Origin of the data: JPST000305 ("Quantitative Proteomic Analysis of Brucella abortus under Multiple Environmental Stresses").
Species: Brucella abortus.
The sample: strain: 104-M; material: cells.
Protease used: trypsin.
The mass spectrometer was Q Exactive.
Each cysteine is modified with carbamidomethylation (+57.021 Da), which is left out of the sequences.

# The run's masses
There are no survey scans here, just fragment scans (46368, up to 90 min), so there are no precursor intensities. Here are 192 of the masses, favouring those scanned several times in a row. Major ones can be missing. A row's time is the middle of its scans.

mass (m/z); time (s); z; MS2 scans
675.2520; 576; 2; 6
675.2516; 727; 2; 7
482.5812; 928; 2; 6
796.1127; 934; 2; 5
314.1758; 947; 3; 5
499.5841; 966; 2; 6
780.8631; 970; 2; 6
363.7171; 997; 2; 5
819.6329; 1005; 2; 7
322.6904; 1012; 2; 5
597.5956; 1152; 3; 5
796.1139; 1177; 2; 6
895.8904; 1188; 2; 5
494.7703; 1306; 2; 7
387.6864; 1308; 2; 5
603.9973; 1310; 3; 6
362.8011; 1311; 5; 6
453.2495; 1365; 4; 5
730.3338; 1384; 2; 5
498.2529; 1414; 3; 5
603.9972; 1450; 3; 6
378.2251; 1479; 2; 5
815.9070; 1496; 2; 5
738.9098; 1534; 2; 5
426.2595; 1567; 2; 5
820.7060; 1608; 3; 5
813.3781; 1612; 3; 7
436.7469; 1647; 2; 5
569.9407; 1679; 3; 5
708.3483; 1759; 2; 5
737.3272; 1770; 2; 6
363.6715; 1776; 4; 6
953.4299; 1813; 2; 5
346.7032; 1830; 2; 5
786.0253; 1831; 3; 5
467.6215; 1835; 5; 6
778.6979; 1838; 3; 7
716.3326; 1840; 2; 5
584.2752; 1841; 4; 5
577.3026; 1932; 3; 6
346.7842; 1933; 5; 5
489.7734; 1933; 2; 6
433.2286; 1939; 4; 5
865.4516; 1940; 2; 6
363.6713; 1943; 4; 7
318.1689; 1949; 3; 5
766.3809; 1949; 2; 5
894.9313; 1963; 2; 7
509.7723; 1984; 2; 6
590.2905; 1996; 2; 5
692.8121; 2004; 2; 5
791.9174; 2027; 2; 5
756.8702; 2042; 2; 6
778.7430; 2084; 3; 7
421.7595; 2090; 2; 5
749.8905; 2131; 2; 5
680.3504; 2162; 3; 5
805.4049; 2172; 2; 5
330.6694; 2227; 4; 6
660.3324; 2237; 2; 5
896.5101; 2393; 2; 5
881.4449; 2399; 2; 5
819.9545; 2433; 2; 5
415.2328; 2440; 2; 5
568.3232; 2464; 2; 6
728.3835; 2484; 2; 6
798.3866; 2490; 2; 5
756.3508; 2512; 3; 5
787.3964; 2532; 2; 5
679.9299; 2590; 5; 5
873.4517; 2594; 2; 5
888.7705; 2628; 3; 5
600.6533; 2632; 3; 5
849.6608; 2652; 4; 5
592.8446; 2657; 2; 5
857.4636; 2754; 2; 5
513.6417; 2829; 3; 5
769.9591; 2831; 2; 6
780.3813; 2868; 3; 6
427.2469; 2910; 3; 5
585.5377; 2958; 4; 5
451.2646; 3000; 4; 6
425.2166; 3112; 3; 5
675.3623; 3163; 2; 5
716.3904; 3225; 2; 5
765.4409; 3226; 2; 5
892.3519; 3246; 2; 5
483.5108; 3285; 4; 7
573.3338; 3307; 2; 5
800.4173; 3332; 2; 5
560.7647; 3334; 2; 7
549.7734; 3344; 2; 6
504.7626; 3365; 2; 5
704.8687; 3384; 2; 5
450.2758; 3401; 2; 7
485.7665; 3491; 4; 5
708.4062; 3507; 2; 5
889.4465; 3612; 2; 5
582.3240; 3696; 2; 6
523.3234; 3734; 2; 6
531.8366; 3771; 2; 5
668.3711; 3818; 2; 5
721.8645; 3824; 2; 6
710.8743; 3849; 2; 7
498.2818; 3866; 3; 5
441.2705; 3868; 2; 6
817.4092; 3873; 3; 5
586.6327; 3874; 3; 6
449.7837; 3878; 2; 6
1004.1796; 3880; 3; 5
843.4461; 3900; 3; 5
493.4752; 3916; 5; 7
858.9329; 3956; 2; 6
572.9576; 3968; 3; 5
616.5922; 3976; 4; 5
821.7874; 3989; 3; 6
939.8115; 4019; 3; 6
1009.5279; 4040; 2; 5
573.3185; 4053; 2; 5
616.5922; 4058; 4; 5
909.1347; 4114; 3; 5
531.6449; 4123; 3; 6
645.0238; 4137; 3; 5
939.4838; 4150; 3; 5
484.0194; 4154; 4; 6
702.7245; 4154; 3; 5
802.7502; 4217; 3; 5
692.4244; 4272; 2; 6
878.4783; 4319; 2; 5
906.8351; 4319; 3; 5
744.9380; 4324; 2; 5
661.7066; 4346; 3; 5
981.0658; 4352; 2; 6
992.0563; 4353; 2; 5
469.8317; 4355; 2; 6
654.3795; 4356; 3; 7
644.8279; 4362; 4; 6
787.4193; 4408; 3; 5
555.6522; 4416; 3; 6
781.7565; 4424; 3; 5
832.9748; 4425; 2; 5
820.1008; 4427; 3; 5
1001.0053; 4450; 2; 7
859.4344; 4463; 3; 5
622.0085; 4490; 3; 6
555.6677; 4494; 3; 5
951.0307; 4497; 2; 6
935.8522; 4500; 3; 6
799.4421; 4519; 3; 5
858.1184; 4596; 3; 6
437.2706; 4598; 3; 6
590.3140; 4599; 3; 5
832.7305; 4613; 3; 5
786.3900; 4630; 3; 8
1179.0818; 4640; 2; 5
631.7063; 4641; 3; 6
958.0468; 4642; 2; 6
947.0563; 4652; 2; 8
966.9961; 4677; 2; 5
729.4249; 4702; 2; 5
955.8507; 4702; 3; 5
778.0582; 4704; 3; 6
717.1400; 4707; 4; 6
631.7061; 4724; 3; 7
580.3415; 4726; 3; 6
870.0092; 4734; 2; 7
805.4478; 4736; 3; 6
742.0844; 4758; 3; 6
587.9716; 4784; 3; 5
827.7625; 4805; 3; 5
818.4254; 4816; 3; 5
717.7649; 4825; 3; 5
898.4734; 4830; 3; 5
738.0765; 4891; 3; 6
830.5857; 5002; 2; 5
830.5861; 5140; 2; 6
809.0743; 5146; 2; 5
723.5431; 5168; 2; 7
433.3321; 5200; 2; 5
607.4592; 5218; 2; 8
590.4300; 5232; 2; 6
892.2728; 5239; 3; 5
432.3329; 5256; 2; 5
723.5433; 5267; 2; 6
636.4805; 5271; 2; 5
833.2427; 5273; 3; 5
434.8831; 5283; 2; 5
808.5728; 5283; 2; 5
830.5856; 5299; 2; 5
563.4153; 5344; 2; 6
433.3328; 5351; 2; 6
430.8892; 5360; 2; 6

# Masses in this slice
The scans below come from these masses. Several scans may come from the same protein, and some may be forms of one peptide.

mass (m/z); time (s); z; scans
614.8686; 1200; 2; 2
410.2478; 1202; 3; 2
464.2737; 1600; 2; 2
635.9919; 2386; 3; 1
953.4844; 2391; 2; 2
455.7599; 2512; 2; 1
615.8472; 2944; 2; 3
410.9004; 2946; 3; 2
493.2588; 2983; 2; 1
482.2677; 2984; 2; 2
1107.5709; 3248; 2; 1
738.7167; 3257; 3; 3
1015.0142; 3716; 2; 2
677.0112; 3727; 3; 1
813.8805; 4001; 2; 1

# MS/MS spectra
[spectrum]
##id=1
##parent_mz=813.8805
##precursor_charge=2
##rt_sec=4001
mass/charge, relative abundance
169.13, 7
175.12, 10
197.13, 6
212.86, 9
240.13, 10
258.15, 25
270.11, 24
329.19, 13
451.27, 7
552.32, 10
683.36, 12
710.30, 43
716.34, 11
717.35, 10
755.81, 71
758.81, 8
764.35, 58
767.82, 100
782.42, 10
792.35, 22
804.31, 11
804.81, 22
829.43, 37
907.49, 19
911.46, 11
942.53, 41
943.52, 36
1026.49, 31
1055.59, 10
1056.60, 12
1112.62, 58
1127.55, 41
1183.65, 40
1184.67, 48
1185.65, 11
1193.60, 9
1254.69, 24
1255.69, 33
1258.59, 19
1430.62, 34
Identified fragments:
175.12 y1 +R
451.27 y3 +YL
552.32 y4 +T
683.36 y5 +M
782.42 y6 +V
911.46 y7 +E
1026.49 y8 +D
1127.55 y9 +T
1258.59 y10 +M
1430.62 y12 +GD
764.35 y13^2+ +P
197.13 b2 +VP
169.13 a2
270.11 internal PGD
Candidates, best first:
- VPGDMTDEVMTYLR	secure, 99%
From: glutathione-specific gamma-glutamylcyclotransferase (BruAb1_1966, Q57AR4)

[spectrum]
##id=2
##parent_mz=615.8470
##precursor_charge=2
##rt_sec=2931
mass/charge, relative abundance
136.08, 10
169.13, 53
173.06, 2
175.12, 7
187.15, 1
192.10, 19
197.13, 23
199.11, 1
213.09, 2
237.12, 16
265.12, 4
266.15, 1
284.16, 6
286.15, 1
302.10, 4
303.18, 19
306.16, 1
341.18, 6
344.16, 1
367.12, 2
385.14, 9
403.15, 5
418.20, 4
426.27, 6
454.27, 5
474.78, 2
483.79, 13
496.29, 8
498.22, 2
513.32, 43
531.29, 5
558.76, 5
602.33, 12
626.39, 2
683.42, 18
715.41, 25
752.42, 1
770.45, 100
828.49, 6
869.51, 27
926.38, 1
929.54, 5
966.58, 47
Identified fragments:
175.12 y1 +R
513.32 y4 +PQL
626.39 y5 +I
683.42 y6 +G
770.45 y7 +S
966.58 y9 +PV
483.79 y9^2+
265.12 b2 +YT
496.29 y4-NH3
474.78 y9-H2O^2+
344.16 b3-H2O
237.12 a2
169.13 internal PV-CO
197.13 internal PV
199.11 internal TP
266.15 internal PVS-H2O
284.16 internal PVS
341.18 internal PVSG
454.27 internal PVSGI
136.08 Y immonium
Candidates, best first:
- YTPVSGIPQLR	secure, 98%
From: Aminotransferase (aspC, Q57C18)
Likely co-fragmented peptide: DGETILALDQR/2 at m/z 615.82, with b2 173.06, b3 302.10, y2 303.18, b4 403.15, y3 418.20, y4 531.29, y5 602.33, y6 715.41, y7 828.49, y8 929.54

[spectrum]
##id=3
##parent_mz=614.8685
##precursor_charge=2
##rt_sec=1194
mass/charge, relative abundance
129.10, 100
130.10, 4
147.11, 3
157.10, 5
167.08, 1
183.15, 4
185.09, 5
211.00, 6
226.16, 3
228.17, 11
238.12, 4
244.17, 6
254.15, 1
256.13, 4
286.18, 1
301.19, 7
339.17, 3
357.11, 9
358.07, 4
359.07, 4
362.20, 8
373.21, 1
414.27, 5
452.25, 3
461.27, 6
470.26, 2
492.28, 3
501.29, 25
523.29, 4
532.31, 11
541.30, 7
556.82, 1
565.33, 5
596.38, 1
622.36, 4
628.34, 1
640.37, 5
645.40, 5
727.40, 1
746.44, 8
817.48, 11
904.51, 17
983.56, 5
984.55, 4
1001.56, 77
Identified fragments:
147.11 y1 +K
362.20 y3 +SQ
461.27 y4 +V
532.31 y5 +A
645.40 y6 +I
746.44 y7 +T
817.48 y8 +A
904.51 y9 +S
1001.56 y10 +P
501.29 y10^2+
565.33 y11^2+ +K
228.17 b2 +VK
129.10 y1-H2O
983.56 y10-H2O
492.28 y10-H2O^2+
556.82 y11-NH3^2+
157.10 internal PS-CO
167.08 internal PS-H2O
185.09 internal PS
226.16 internal KP
238.12 internal PSA-H2O
256.13 internal PSA
286.18 internal ATI
373.21 internal SATI
470.26 internal PSATI
541.30 internal PSATIA
Candidates, best first:
- VKPSATIAVSQK	secure, 99%
From: Aminotransferase (aspC, Q57C18)

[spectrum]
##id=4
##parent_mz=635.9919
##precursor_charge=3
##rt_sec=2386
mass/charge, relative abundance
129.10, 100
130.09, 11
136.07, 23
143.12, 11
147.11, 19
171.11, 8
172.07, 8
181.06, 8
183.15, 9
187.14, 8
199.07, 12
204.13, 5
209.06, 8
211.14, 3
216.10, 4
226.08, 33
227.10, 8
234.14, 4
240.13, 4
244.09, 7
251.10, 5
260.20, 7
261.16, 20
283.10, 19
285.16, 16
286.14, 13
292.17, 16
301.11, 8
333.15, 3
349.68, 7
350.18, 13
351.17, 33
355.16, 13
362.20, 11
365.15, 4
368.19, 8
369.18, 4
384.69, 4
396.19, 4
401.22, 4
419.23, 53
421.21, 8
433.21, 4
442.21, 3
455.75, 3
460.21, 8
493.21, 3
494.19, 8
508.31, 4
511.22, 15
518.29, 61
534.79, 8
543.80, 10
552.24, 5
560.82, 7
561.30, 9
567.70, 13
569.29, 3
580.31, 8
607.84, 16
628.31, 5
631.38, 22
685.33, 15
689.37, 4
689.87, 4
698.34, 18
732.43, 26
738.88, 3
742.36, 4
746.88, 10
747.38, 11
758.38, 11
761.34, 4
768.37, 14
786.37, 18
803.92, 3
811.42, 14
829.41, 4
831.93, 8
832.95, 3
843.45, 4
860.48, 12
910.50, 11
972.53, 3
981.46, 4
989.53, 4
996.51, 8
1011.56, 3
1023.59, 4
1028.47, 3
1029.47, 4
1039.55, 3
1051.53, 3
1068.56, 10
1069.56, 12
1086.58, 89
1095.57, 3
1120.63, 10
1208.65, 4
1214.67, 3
Identified fragments:
147.11 y1 +K
204.13 y2 +G
261.16 y3 +G
362.20 y4 +T
419.23 y5 +G
518.29 y6 +V
631.38 y7 +I
732.43 y8 +T
860.48 y9 +Q
989.53 y10 +E
1086.58 y11 +P
543.80 y11^2+
1214.67 y12 +K
607.84 y12^2+
689.37 y13^2+ +Y
746.88 y14^2+ +D
831.93 y16^2+ +GL
244.09 b2 +EN
301.11 b3 +G
401.22 y5-H2O
843.45 y9-NH3
1068.56 y11-H2O
1069.56 y11-NH3
534.79 y11-H2O^2+
226.08 b2-H2O
283.10 b3-H2O
396.19 b4-H2O
511.22 b5-H2O
1028.47 b9-H2O
1029.47 b9-NH3
216.10 a2
143.12 internal GL-CO
171.11 internal GL
172.07 internal NG
227.10 internal PE
285.16 internal NGL
286.14 internal GLD
292.17 internal YK
355.16 internal PEQ
569.29 internal PEQTI
689.87 y13^2+ iso1
747.38 y14^2+ iso1
Candidates, best first:
- ENGLDYKPEQTIVGTGGK	secure, 99%
From: Aminotransferase (aspC, Q57C18)

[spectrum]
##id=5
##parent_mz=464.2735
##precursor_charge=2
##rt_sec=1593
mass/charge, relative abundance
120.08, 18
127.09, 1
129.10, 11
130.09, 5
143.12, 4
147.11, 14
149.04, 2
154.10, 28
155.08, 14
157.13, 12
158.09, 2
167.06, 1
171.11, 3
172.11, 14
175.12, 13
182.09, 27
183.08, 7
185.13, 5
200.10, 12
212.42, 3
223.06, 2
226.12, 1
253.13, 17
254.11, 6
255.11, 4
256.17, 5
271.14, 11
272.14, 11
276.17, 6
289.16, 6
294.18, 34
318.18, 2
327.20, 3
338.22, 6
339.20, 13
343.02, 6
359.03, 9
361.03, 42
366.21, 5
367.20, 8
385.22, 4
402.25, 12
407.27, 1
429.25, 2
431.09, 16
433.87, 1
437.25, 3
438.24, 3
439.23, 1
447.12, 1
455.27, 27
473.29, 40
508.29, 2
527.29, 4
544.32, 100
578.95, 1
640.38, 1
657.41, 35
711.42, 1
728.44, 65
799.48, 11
Identified fragments:
175.12 y1 +R
289.16 y2 +N
402.25 y3 +I
473.29 y4 +A
544.32 y5 +A
657.41 y6 +I
728.44 y7 +A
799.48 y8 +A
200.10 b2 +QA
271.14 b3 +A
455.27 b5 +IA
158.09 y1-NH3
272.14 y2-NH3
385.22 y3-NH3
527.29 y5-NH3
640.38 y6-NH3
711.42 y7-NH3
182.09 b2-H2O
253.13 b3-H2O
254.11 b3-NH3
366.21 b4-H2O
367.20 b4-NH3
437.25 b5-H2O
438.24 b5-NH3
508.29 b6-H2O
172.11 a2
157.13 internal AI-CO
185.13 internal AI
256.17 internal AAI
327.20 internal AAIA
Candidates, best first:
- QAAIAAINR	secure, 99%
From: Aminotransferase (aspC, Q57C18)

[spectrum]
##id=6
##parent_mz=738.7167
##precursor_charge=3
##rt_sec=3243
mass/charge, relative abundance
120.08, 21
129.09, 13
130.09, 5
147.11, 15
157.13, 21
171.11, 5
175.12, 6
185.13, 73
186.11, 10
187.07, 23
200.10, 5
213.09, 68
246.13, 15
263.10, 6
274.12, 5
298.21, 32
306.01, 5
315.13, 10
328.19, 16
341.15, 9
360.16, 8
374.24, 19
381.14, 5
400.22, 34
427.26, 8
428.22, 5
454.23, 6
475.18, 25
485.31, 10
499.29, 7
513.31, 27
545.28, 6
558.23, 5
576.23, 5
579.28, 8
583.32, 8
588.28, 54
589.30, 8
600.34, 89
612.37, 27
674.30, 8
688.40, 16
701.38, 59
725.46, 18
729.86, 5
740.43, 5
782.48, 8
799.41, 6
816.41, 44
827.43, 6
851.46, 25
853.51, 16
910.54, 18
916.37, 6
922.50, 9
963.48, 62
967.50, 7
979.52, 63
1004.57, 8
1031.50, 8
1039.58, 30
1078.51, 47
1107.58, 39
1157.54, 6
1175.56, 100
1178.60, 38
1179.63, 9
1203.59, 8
Identified fragments:
147.11 y1 +K
374.24 y3 +NI
600.34 y5 +PE
701.38 y6 +T
816.41 y7 +D
963.48 y8 +F
1078.51 y9 +D
1175.56 y10 +P
588.28 y10^2+
400.22 b4
513.31 b5 +I
612.37 b6 +V
725.46 b7 +L
782.48 b8 +G
853.51 b9 +A
427.26 b9^2+
910.54 b10 +G
1039.58 b11 +E
130.09 y1-NH3
1157.54 y10-H2O
579.28 y10-H2O^2+
485.31 a5
171.11 internal LG
187.07 internal GE
213.09 internal PD
263.10 internal DF
315.13 internal GAGE
328.19 internal DVI
341.15 internal PEN
360.16 internal PDF
454.23 internal PENI
475.18 internal PDFD
576.23 internal PDFDT
120.08 F immonium
Candidates, best first:
- GKDVIVLGAGEPDFDTPENIK	secure, 99%
From: Aminotransferase (aspC, Q57C18)

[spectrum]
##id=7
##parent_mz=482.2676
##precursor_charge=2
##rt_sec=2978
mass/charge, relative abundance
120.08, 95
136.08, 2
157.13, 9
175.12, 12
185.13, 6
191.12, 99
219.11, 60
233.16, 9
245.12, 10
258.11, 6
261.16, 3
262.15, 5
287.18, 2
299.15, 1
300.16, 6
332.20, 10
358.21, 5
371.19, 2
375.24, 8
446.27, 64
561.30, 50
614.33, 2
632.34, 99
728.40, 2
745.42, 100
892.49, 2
Identified fragments:
175.12 y1 +R
262.15 y2 +S
375.24 y3 +L
446.27 y4 +A
561.30 y5 +D
632.34 y6 +A
745.42 y7 +L
892.49 y8 +F
219.11 b2 +AF
332.20 b3 +L
245.12 y2-NH3
358.21 y3-NH3
614.33 y6-H2O
728.40 y7-NH3
191.12 a2
157.13 internal LA-CO
185.13 internal LA
233.16 internal FL-CO
258.11 internal ADA
261.16 internal FL
300.16 internal LAD
371.19 internal LADA
120.08 F immonium
Candidates, best first:
- AFLADALSR	secure, 99%
From: Aminotransferase (aspC, Q57C18)

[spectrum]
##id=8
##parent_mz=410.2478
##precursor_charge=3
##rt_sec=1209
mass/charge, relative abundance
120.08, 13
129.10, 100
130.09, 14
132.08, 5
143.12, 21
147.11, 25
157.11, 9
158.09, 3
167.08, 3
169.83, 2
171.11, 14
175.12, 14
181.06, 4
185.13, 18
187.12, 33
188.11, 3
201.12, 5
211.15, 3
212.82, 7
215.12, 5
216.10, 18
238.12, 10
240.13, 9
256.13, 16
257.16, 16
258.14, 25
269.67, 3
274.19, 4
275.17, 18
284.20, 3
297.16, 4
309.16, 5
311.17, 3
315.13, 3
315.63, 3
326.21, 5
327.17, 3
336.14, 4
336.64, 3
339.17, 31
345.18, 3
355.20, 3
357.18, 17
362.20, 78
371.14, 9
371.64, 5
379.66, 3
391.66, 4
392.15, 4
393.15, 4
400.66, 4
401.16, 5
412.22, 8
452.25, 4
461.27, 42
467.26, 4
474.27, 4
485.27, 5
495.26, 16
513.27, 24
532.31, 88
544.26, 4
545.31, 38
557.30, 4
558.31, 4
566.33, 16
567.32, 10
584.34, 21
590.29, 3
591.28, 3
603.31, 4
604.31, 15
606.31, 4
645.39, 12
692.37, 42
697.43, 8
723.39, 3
Same neutral mass as scan 3, in a different charge state and at about the same time. The peaks in common include that scan's y1, y3, y4, y5 and y6.
Identified fragments:
147.11 y1 +K
275.17 y2 +Q
362.20 y3 +S
461.27 y4 +V
532.31 y5 +A
645.39 y6 +I
584.34 b6
697.43 b7 +I
129.10 y1-H2O
130.09 y1-NH3
258.14 y2-NH3
345.18 y3-NH3
211.15 b2-NH3
566.33 b6-H2O
567.32 b6-NH3
238.12 internal PSA-H2O
256.13 internal PSA
284.20 internal IAV
357.18 internal PSAT
Candidates, best first:
- VKPSATIAVSQK	secure, 99%
From: Aminotransferase (aspC, Q57C18)

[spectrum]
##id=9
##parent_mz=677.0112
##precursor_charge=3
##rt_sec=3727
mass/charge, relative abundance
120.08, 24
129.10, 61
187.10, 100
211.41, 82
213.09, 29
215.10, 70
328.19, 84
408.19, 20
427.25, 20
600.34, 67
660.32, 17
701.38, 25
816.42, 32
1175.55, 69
Against scan 6, the neutral mass is about 185.12 Da lighter. Recurring here: scan 6's y5, y6, y7 and y10. Shifted by that mass: scan 6's b4 to 215.10 (b2 here), b5 to 328.19 (b3 here), b6 to 427.25 (b4 here).
Identified fragments:
600.34 y5
701.38 y6 +T
816.42 y7 +D
1175.55 y10 +PDF
215.10 b2 +DV
328.19 b3 +I
427.25 b4 +V
129.10 y1-H2O
213.09 internal PD
120.08 F immonium
Candidates, best first:
- DVIVLGAGEPDFDTPENIK	probable, 90%
From: Aminotransferase (aspC, Q57C18)

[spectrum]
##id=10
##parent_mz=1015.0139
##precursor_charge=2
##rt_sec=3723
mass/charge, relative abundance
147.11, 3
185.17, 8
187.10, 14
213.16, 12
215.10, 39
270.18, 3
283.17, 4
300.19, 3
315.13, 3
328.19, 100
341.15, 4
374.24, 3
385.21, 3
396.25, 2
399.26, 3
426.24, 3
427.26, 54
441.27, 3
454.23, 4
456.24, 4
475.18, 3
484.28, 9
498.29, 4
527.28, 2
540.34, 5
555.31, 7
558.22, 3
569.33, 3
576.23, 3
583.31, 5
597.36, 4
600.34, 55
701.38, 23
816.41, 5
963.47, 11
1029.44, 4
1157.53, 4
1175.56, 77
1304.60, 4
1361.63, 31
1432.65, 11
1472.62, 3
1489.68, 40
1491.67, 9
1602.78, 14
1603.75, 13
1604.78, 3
Same neutral mass as scan 9, at another charge and at about the same time. Recurring here: that scan's b2, b3, b4, y5, y6, y7 and y10.
Identified fragments:
147.11 y1 +K
374.24 y3 +NI
600.34 y5 +PE
701.38 y6 +T
816.41 y7 +D
963.47 y8 +F
1175.56 y10 +PD
1304.60 y11 +E
1361.63 y12 +G
1432.65 y13 +A
1489.68 y14 +G
1602.78 y15 +L
215.10 b2 +DV
328.19 b3 +I
427.26 b4 +V
540.34 b5 +L
597.36 b6 +G
583.31 y5-NH3
300.19 a3
399.26 a4
185.17 internal VI-CO
213.16 internal VI
270.18 internal VLG
315.13 internal GAGE
341.15 internal PEN
454.23 internal PENI
576.23 internal PDFDT
Candidates, best first:
- DVIVLGAGEPDFDTPENIK	secure, 99%
From: Aminotransferase (aspC, Q57C18)

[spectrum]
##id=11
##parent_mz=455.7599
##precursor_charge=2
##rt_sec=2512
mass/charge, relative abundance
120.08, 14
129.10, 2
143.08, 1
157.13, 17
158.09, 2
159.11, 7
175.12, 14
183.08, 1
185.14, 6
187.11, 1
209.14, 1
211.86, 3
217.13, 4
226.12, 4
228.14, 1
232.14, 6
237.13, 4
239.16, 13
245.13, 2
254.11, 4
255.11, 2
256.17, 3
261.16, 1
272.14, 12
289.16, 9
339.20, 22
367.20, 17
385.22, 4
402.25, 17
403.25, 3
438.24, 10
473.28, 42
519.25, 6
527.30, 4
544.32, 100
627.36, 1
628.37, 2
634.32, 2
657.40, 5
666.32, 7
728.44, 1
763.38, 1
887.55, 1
Against scan 5, the neutral mass is about 17.03 Da lighter. Recurring here: that scan's y1, y2, y3, y4, y5, y6 and y7. Moved by the same mass: that scan's b2 to 183.08, b3 to 254.11, b5 to 438.24.
Identified fragments:
175.12 y1 +R
289.16 y2 +N
402.25 y3 +I
473.28 y4 +A
544.32 y5 +A
657.40 y6 +I
728.44 y7 +A
183.08 b2 +[Gln->pyro-Glu]-QA
254.11 b3 +A
367.20 b4 +I
438.24 b5 +A
158.09 y1-NH3
272.14 y2-NH3
385.22 y3-NH3
527.30 y5-NH3
226.12 a3
339.20 a4
143.08 internal AA
228.14 internal IN
256.17 internal AAI
Candidates, best first:
- [Gln->pyro-Glu]-QAAIAAINR	secure, 99%
From: Aminotransferase (aspC, Q57C18)

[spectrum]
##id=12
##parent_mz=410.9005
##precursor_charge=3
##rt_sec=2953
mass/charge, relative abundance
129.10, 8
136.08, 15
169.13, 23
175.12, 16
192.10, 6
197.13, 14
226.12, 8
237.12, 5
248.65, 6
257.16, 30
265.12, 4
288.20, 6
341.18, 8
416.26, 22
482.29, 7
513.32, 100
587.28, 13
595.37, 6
The same neutral mass as scan 2, at another charge and at about the same time. Recurring here: scan 2's b2, y1 and y4.
Identified fragments:
175.12 y1 +R
288.20 y2 +L
416.26 y3 +Q
513.32 y4 +P
257.16 y4^2+
265.12 b2 +YT
248.65 y4-NH3^2+
587.28 b6-H2O
237.12 a2
169.13 internal PV-CO
197.13 internal PV
226.12 internal PQ
341.18 internal PVSG
136.08 Y immonium
Candidates, best first:
- YTPVSGIPQLR	secure, 99%
From: Aminotransferase (aspC, Q57C18)

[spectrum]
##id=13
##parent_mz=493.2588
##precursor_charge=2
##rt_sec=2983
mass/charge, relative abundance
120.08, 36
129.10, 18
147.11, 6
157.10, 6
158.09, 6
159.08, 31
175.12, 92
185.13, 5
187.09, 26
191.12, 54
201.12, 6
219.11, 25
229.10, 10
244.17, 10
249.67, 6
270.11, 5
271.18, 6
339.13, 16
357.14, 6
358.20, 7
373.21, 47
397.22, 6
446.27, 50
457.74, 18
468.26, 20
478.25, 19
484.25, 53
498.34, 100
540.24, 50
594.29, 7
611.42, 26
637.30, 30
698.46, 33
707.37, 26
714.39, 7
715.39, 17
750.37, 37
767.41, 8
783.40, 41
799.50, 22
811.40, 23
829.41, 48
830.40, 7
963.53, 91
Relative to scan 7, this peptide measures about 21.98 Da heavier. Recurring here: that scan's b2, y1 and y4.
Identified fragments:
175.12 y1 +R
446.27 y4 +ALS
457.74 y8^2+
219.11 b2 +AF
540.24 b5 +LAD[Cation:Na]
811.40 b8 +ALS
158.09 y1-NH3
637.30 y6-NH3
750.37 y7-NH3
191.12 a2
783.40 a8
484.25 precursor-H2O^2+
185.13 internal LA
201.12 internal LS
120.08 F immonium
Candidates, best first:
- AFLADALSR + a sodium ion in place of a proton (+21.982 Da) (site open)	probable, 90%
From: Aminotransferase (aspC, Q57C18)

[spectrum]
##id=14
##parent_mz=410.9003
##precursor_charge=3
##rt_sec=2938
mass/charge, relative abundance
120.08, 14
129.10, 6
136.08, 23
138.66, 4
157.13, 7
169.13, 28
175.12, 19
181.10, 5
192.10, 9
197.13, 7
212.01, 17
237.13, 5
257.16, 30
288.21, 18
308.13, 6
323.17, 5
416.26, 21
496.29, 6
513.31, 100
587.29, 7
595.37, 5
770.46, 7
The same neutral mass as scan 2, in a different charge state and at about the same time. Shared peaks include that scan's y1, y4 and y7.
Identified fragments:
175.12 y1 +R
288.21 y2 +L
416.26 y3 +Q
513.31 y4 +P
257.16 y4^2+
770.46 y7 +SGI
496.29 y4-NH3
587.29 b6-H2O
237.13 a2
169.13 internal PV-CO
197.13 internal PV
136.08 Y immonium
Candidates, best first:
- YTPVSGIPQLR	secure, 99%
From: Aminotransferase (aspC, Q57C18)

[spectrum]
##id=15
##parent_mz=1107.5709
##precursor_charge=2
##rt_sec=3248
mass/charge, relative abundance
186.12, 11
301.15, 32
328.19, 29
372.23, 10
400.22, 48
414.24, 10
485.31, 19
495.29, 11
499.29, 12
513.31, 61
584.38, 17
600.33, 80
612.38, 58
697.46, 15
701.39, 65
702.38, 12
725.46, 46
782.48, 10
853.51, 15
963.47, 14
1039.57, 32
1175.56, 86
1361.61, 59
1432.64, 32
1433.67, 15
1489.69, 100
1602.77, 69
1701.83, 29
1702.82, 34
Same neutral mass as scan 6, in a different charge state and at about the same time. Recurring here: that scan's b7, b8, b9, b11, y5, y6, y8 and y10.
Identified fragments:
600.33 y5
701.39 y6 +T
963.47 y8 +FD
1175.56 y10 +PD
1361.61 y12 +GE
1432.64 y13 +A
1489.69 y14 +G
1602.77 y15 +L
1701.83 y16 +V
186.12 b2 +GK
301.15 b3 +D
400.22 b4 +V
513.31 b5 +I
612.38 b6 +V
725.46 b7 +L
782.48 b8 +G
853.51 b9 +A
1039.57 b11 +GE
495.29 b5-H2O
372.23 a4
485.31 a5
584.38 a6
697.46 a7
328.19 internal DVI
Candidates, best first:
- GKDVIVLGAGEPDFDTPENIK	secure, 99%
From: Aminotransferase (aspC, Q57C18)

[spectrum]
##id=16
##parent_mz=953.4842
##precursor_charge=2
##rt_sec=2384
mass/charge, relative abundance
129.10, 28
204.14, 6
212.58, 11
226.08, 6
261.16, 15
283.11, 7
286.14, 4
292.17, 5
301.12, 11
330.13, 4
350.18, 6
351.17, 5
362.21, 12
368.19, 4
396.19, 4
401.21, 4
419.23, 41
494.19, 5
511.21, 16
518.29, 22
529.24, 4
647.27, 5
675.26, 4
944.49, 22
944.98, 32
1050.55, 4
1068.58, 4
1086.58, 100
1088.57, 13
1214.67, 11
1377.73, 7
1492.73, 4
Same neutral mass as scan 4, at another charge and at about the same time. Shared peaks include scan 4's b3, y2, y3, y4, y5, y6, y11 and y12.
Identified fragments:
204.14 y2 +GK
261.16 y3 +G
362.21 y4 +T
419.23 y5 +G
518.29 y6 +V
1086.58 y11
1214.67 y12 +K
1377.73 y13 +Y
301.12 b3 +ENG
129.10 y1-H2O
401.21 y5-H2O
1068.58 y11-H2O
226.08 b2-H2O
283.11 b3-H2O
396.19 b4-H2O
511.21 b5-H2O
675.26 b6-NH3
944.49 precursor-H2O^2+
944.98 precursor-NH3^2+
286.14 internal GLD
292.17 internal YK
Candidates, best first:
- ENGLDYKPEQTIVGTGGK	secure, 99%
From: Aminotransferase (aspC, Q57C18)

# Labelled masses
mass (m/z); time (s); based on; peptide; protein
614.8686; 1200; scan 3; VKPSATIAVSQK; aspC
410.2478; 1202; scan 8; VKPSATIAVSQK; aspC
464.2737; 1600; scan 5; QAAIAAINR; aspC
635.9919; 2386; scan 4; ENGLDYKPEQTIVGTGGK; aspC
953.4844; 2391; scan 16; ENGLDYKPEQTIVGTGGK; aspC
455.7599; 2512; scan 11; [Gln->pyro-Glu]-QAAIAAINR; aspC
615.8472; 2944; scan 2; YTPVSGIPQLR; aspC
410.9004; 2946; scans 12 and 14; YTPVSGIPQLR; aspC
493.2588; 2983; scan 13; AFLADALSR with a sodium ion in place of a proton (+21.982 Da); the site is not settled; aspC
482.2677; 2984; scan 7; AFLADALSR; aspC
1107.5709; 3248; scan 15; GKDVIVLGAGEPDFDTPENIK; aspC
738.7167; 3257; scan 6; GKDVIVLGAGEPDFDTPENIK; aspC
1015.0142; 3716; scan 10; DVIVLGAGEPDFDTPENIK; aspC
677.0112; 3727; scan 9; DVIVLGAGEPDFDTPENIK; aspC
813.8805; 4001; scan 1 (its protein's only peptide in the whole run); VPGDMTDEVMTYLR; glutathione-specific gamma-glutamylcyclotransferase (Q57AR4) (rests on one peptide)

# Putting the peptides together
- Scans 2, 3, 4, 5, 6, 7, 8, 9, 10, 11, 12, 13, 14, 15 and 16: 7 peptides of Aminotransferase (aspC, Q57C18). These scans cover residues 2-22, 30-59, 64-74 and 84-101 of its 400 residues.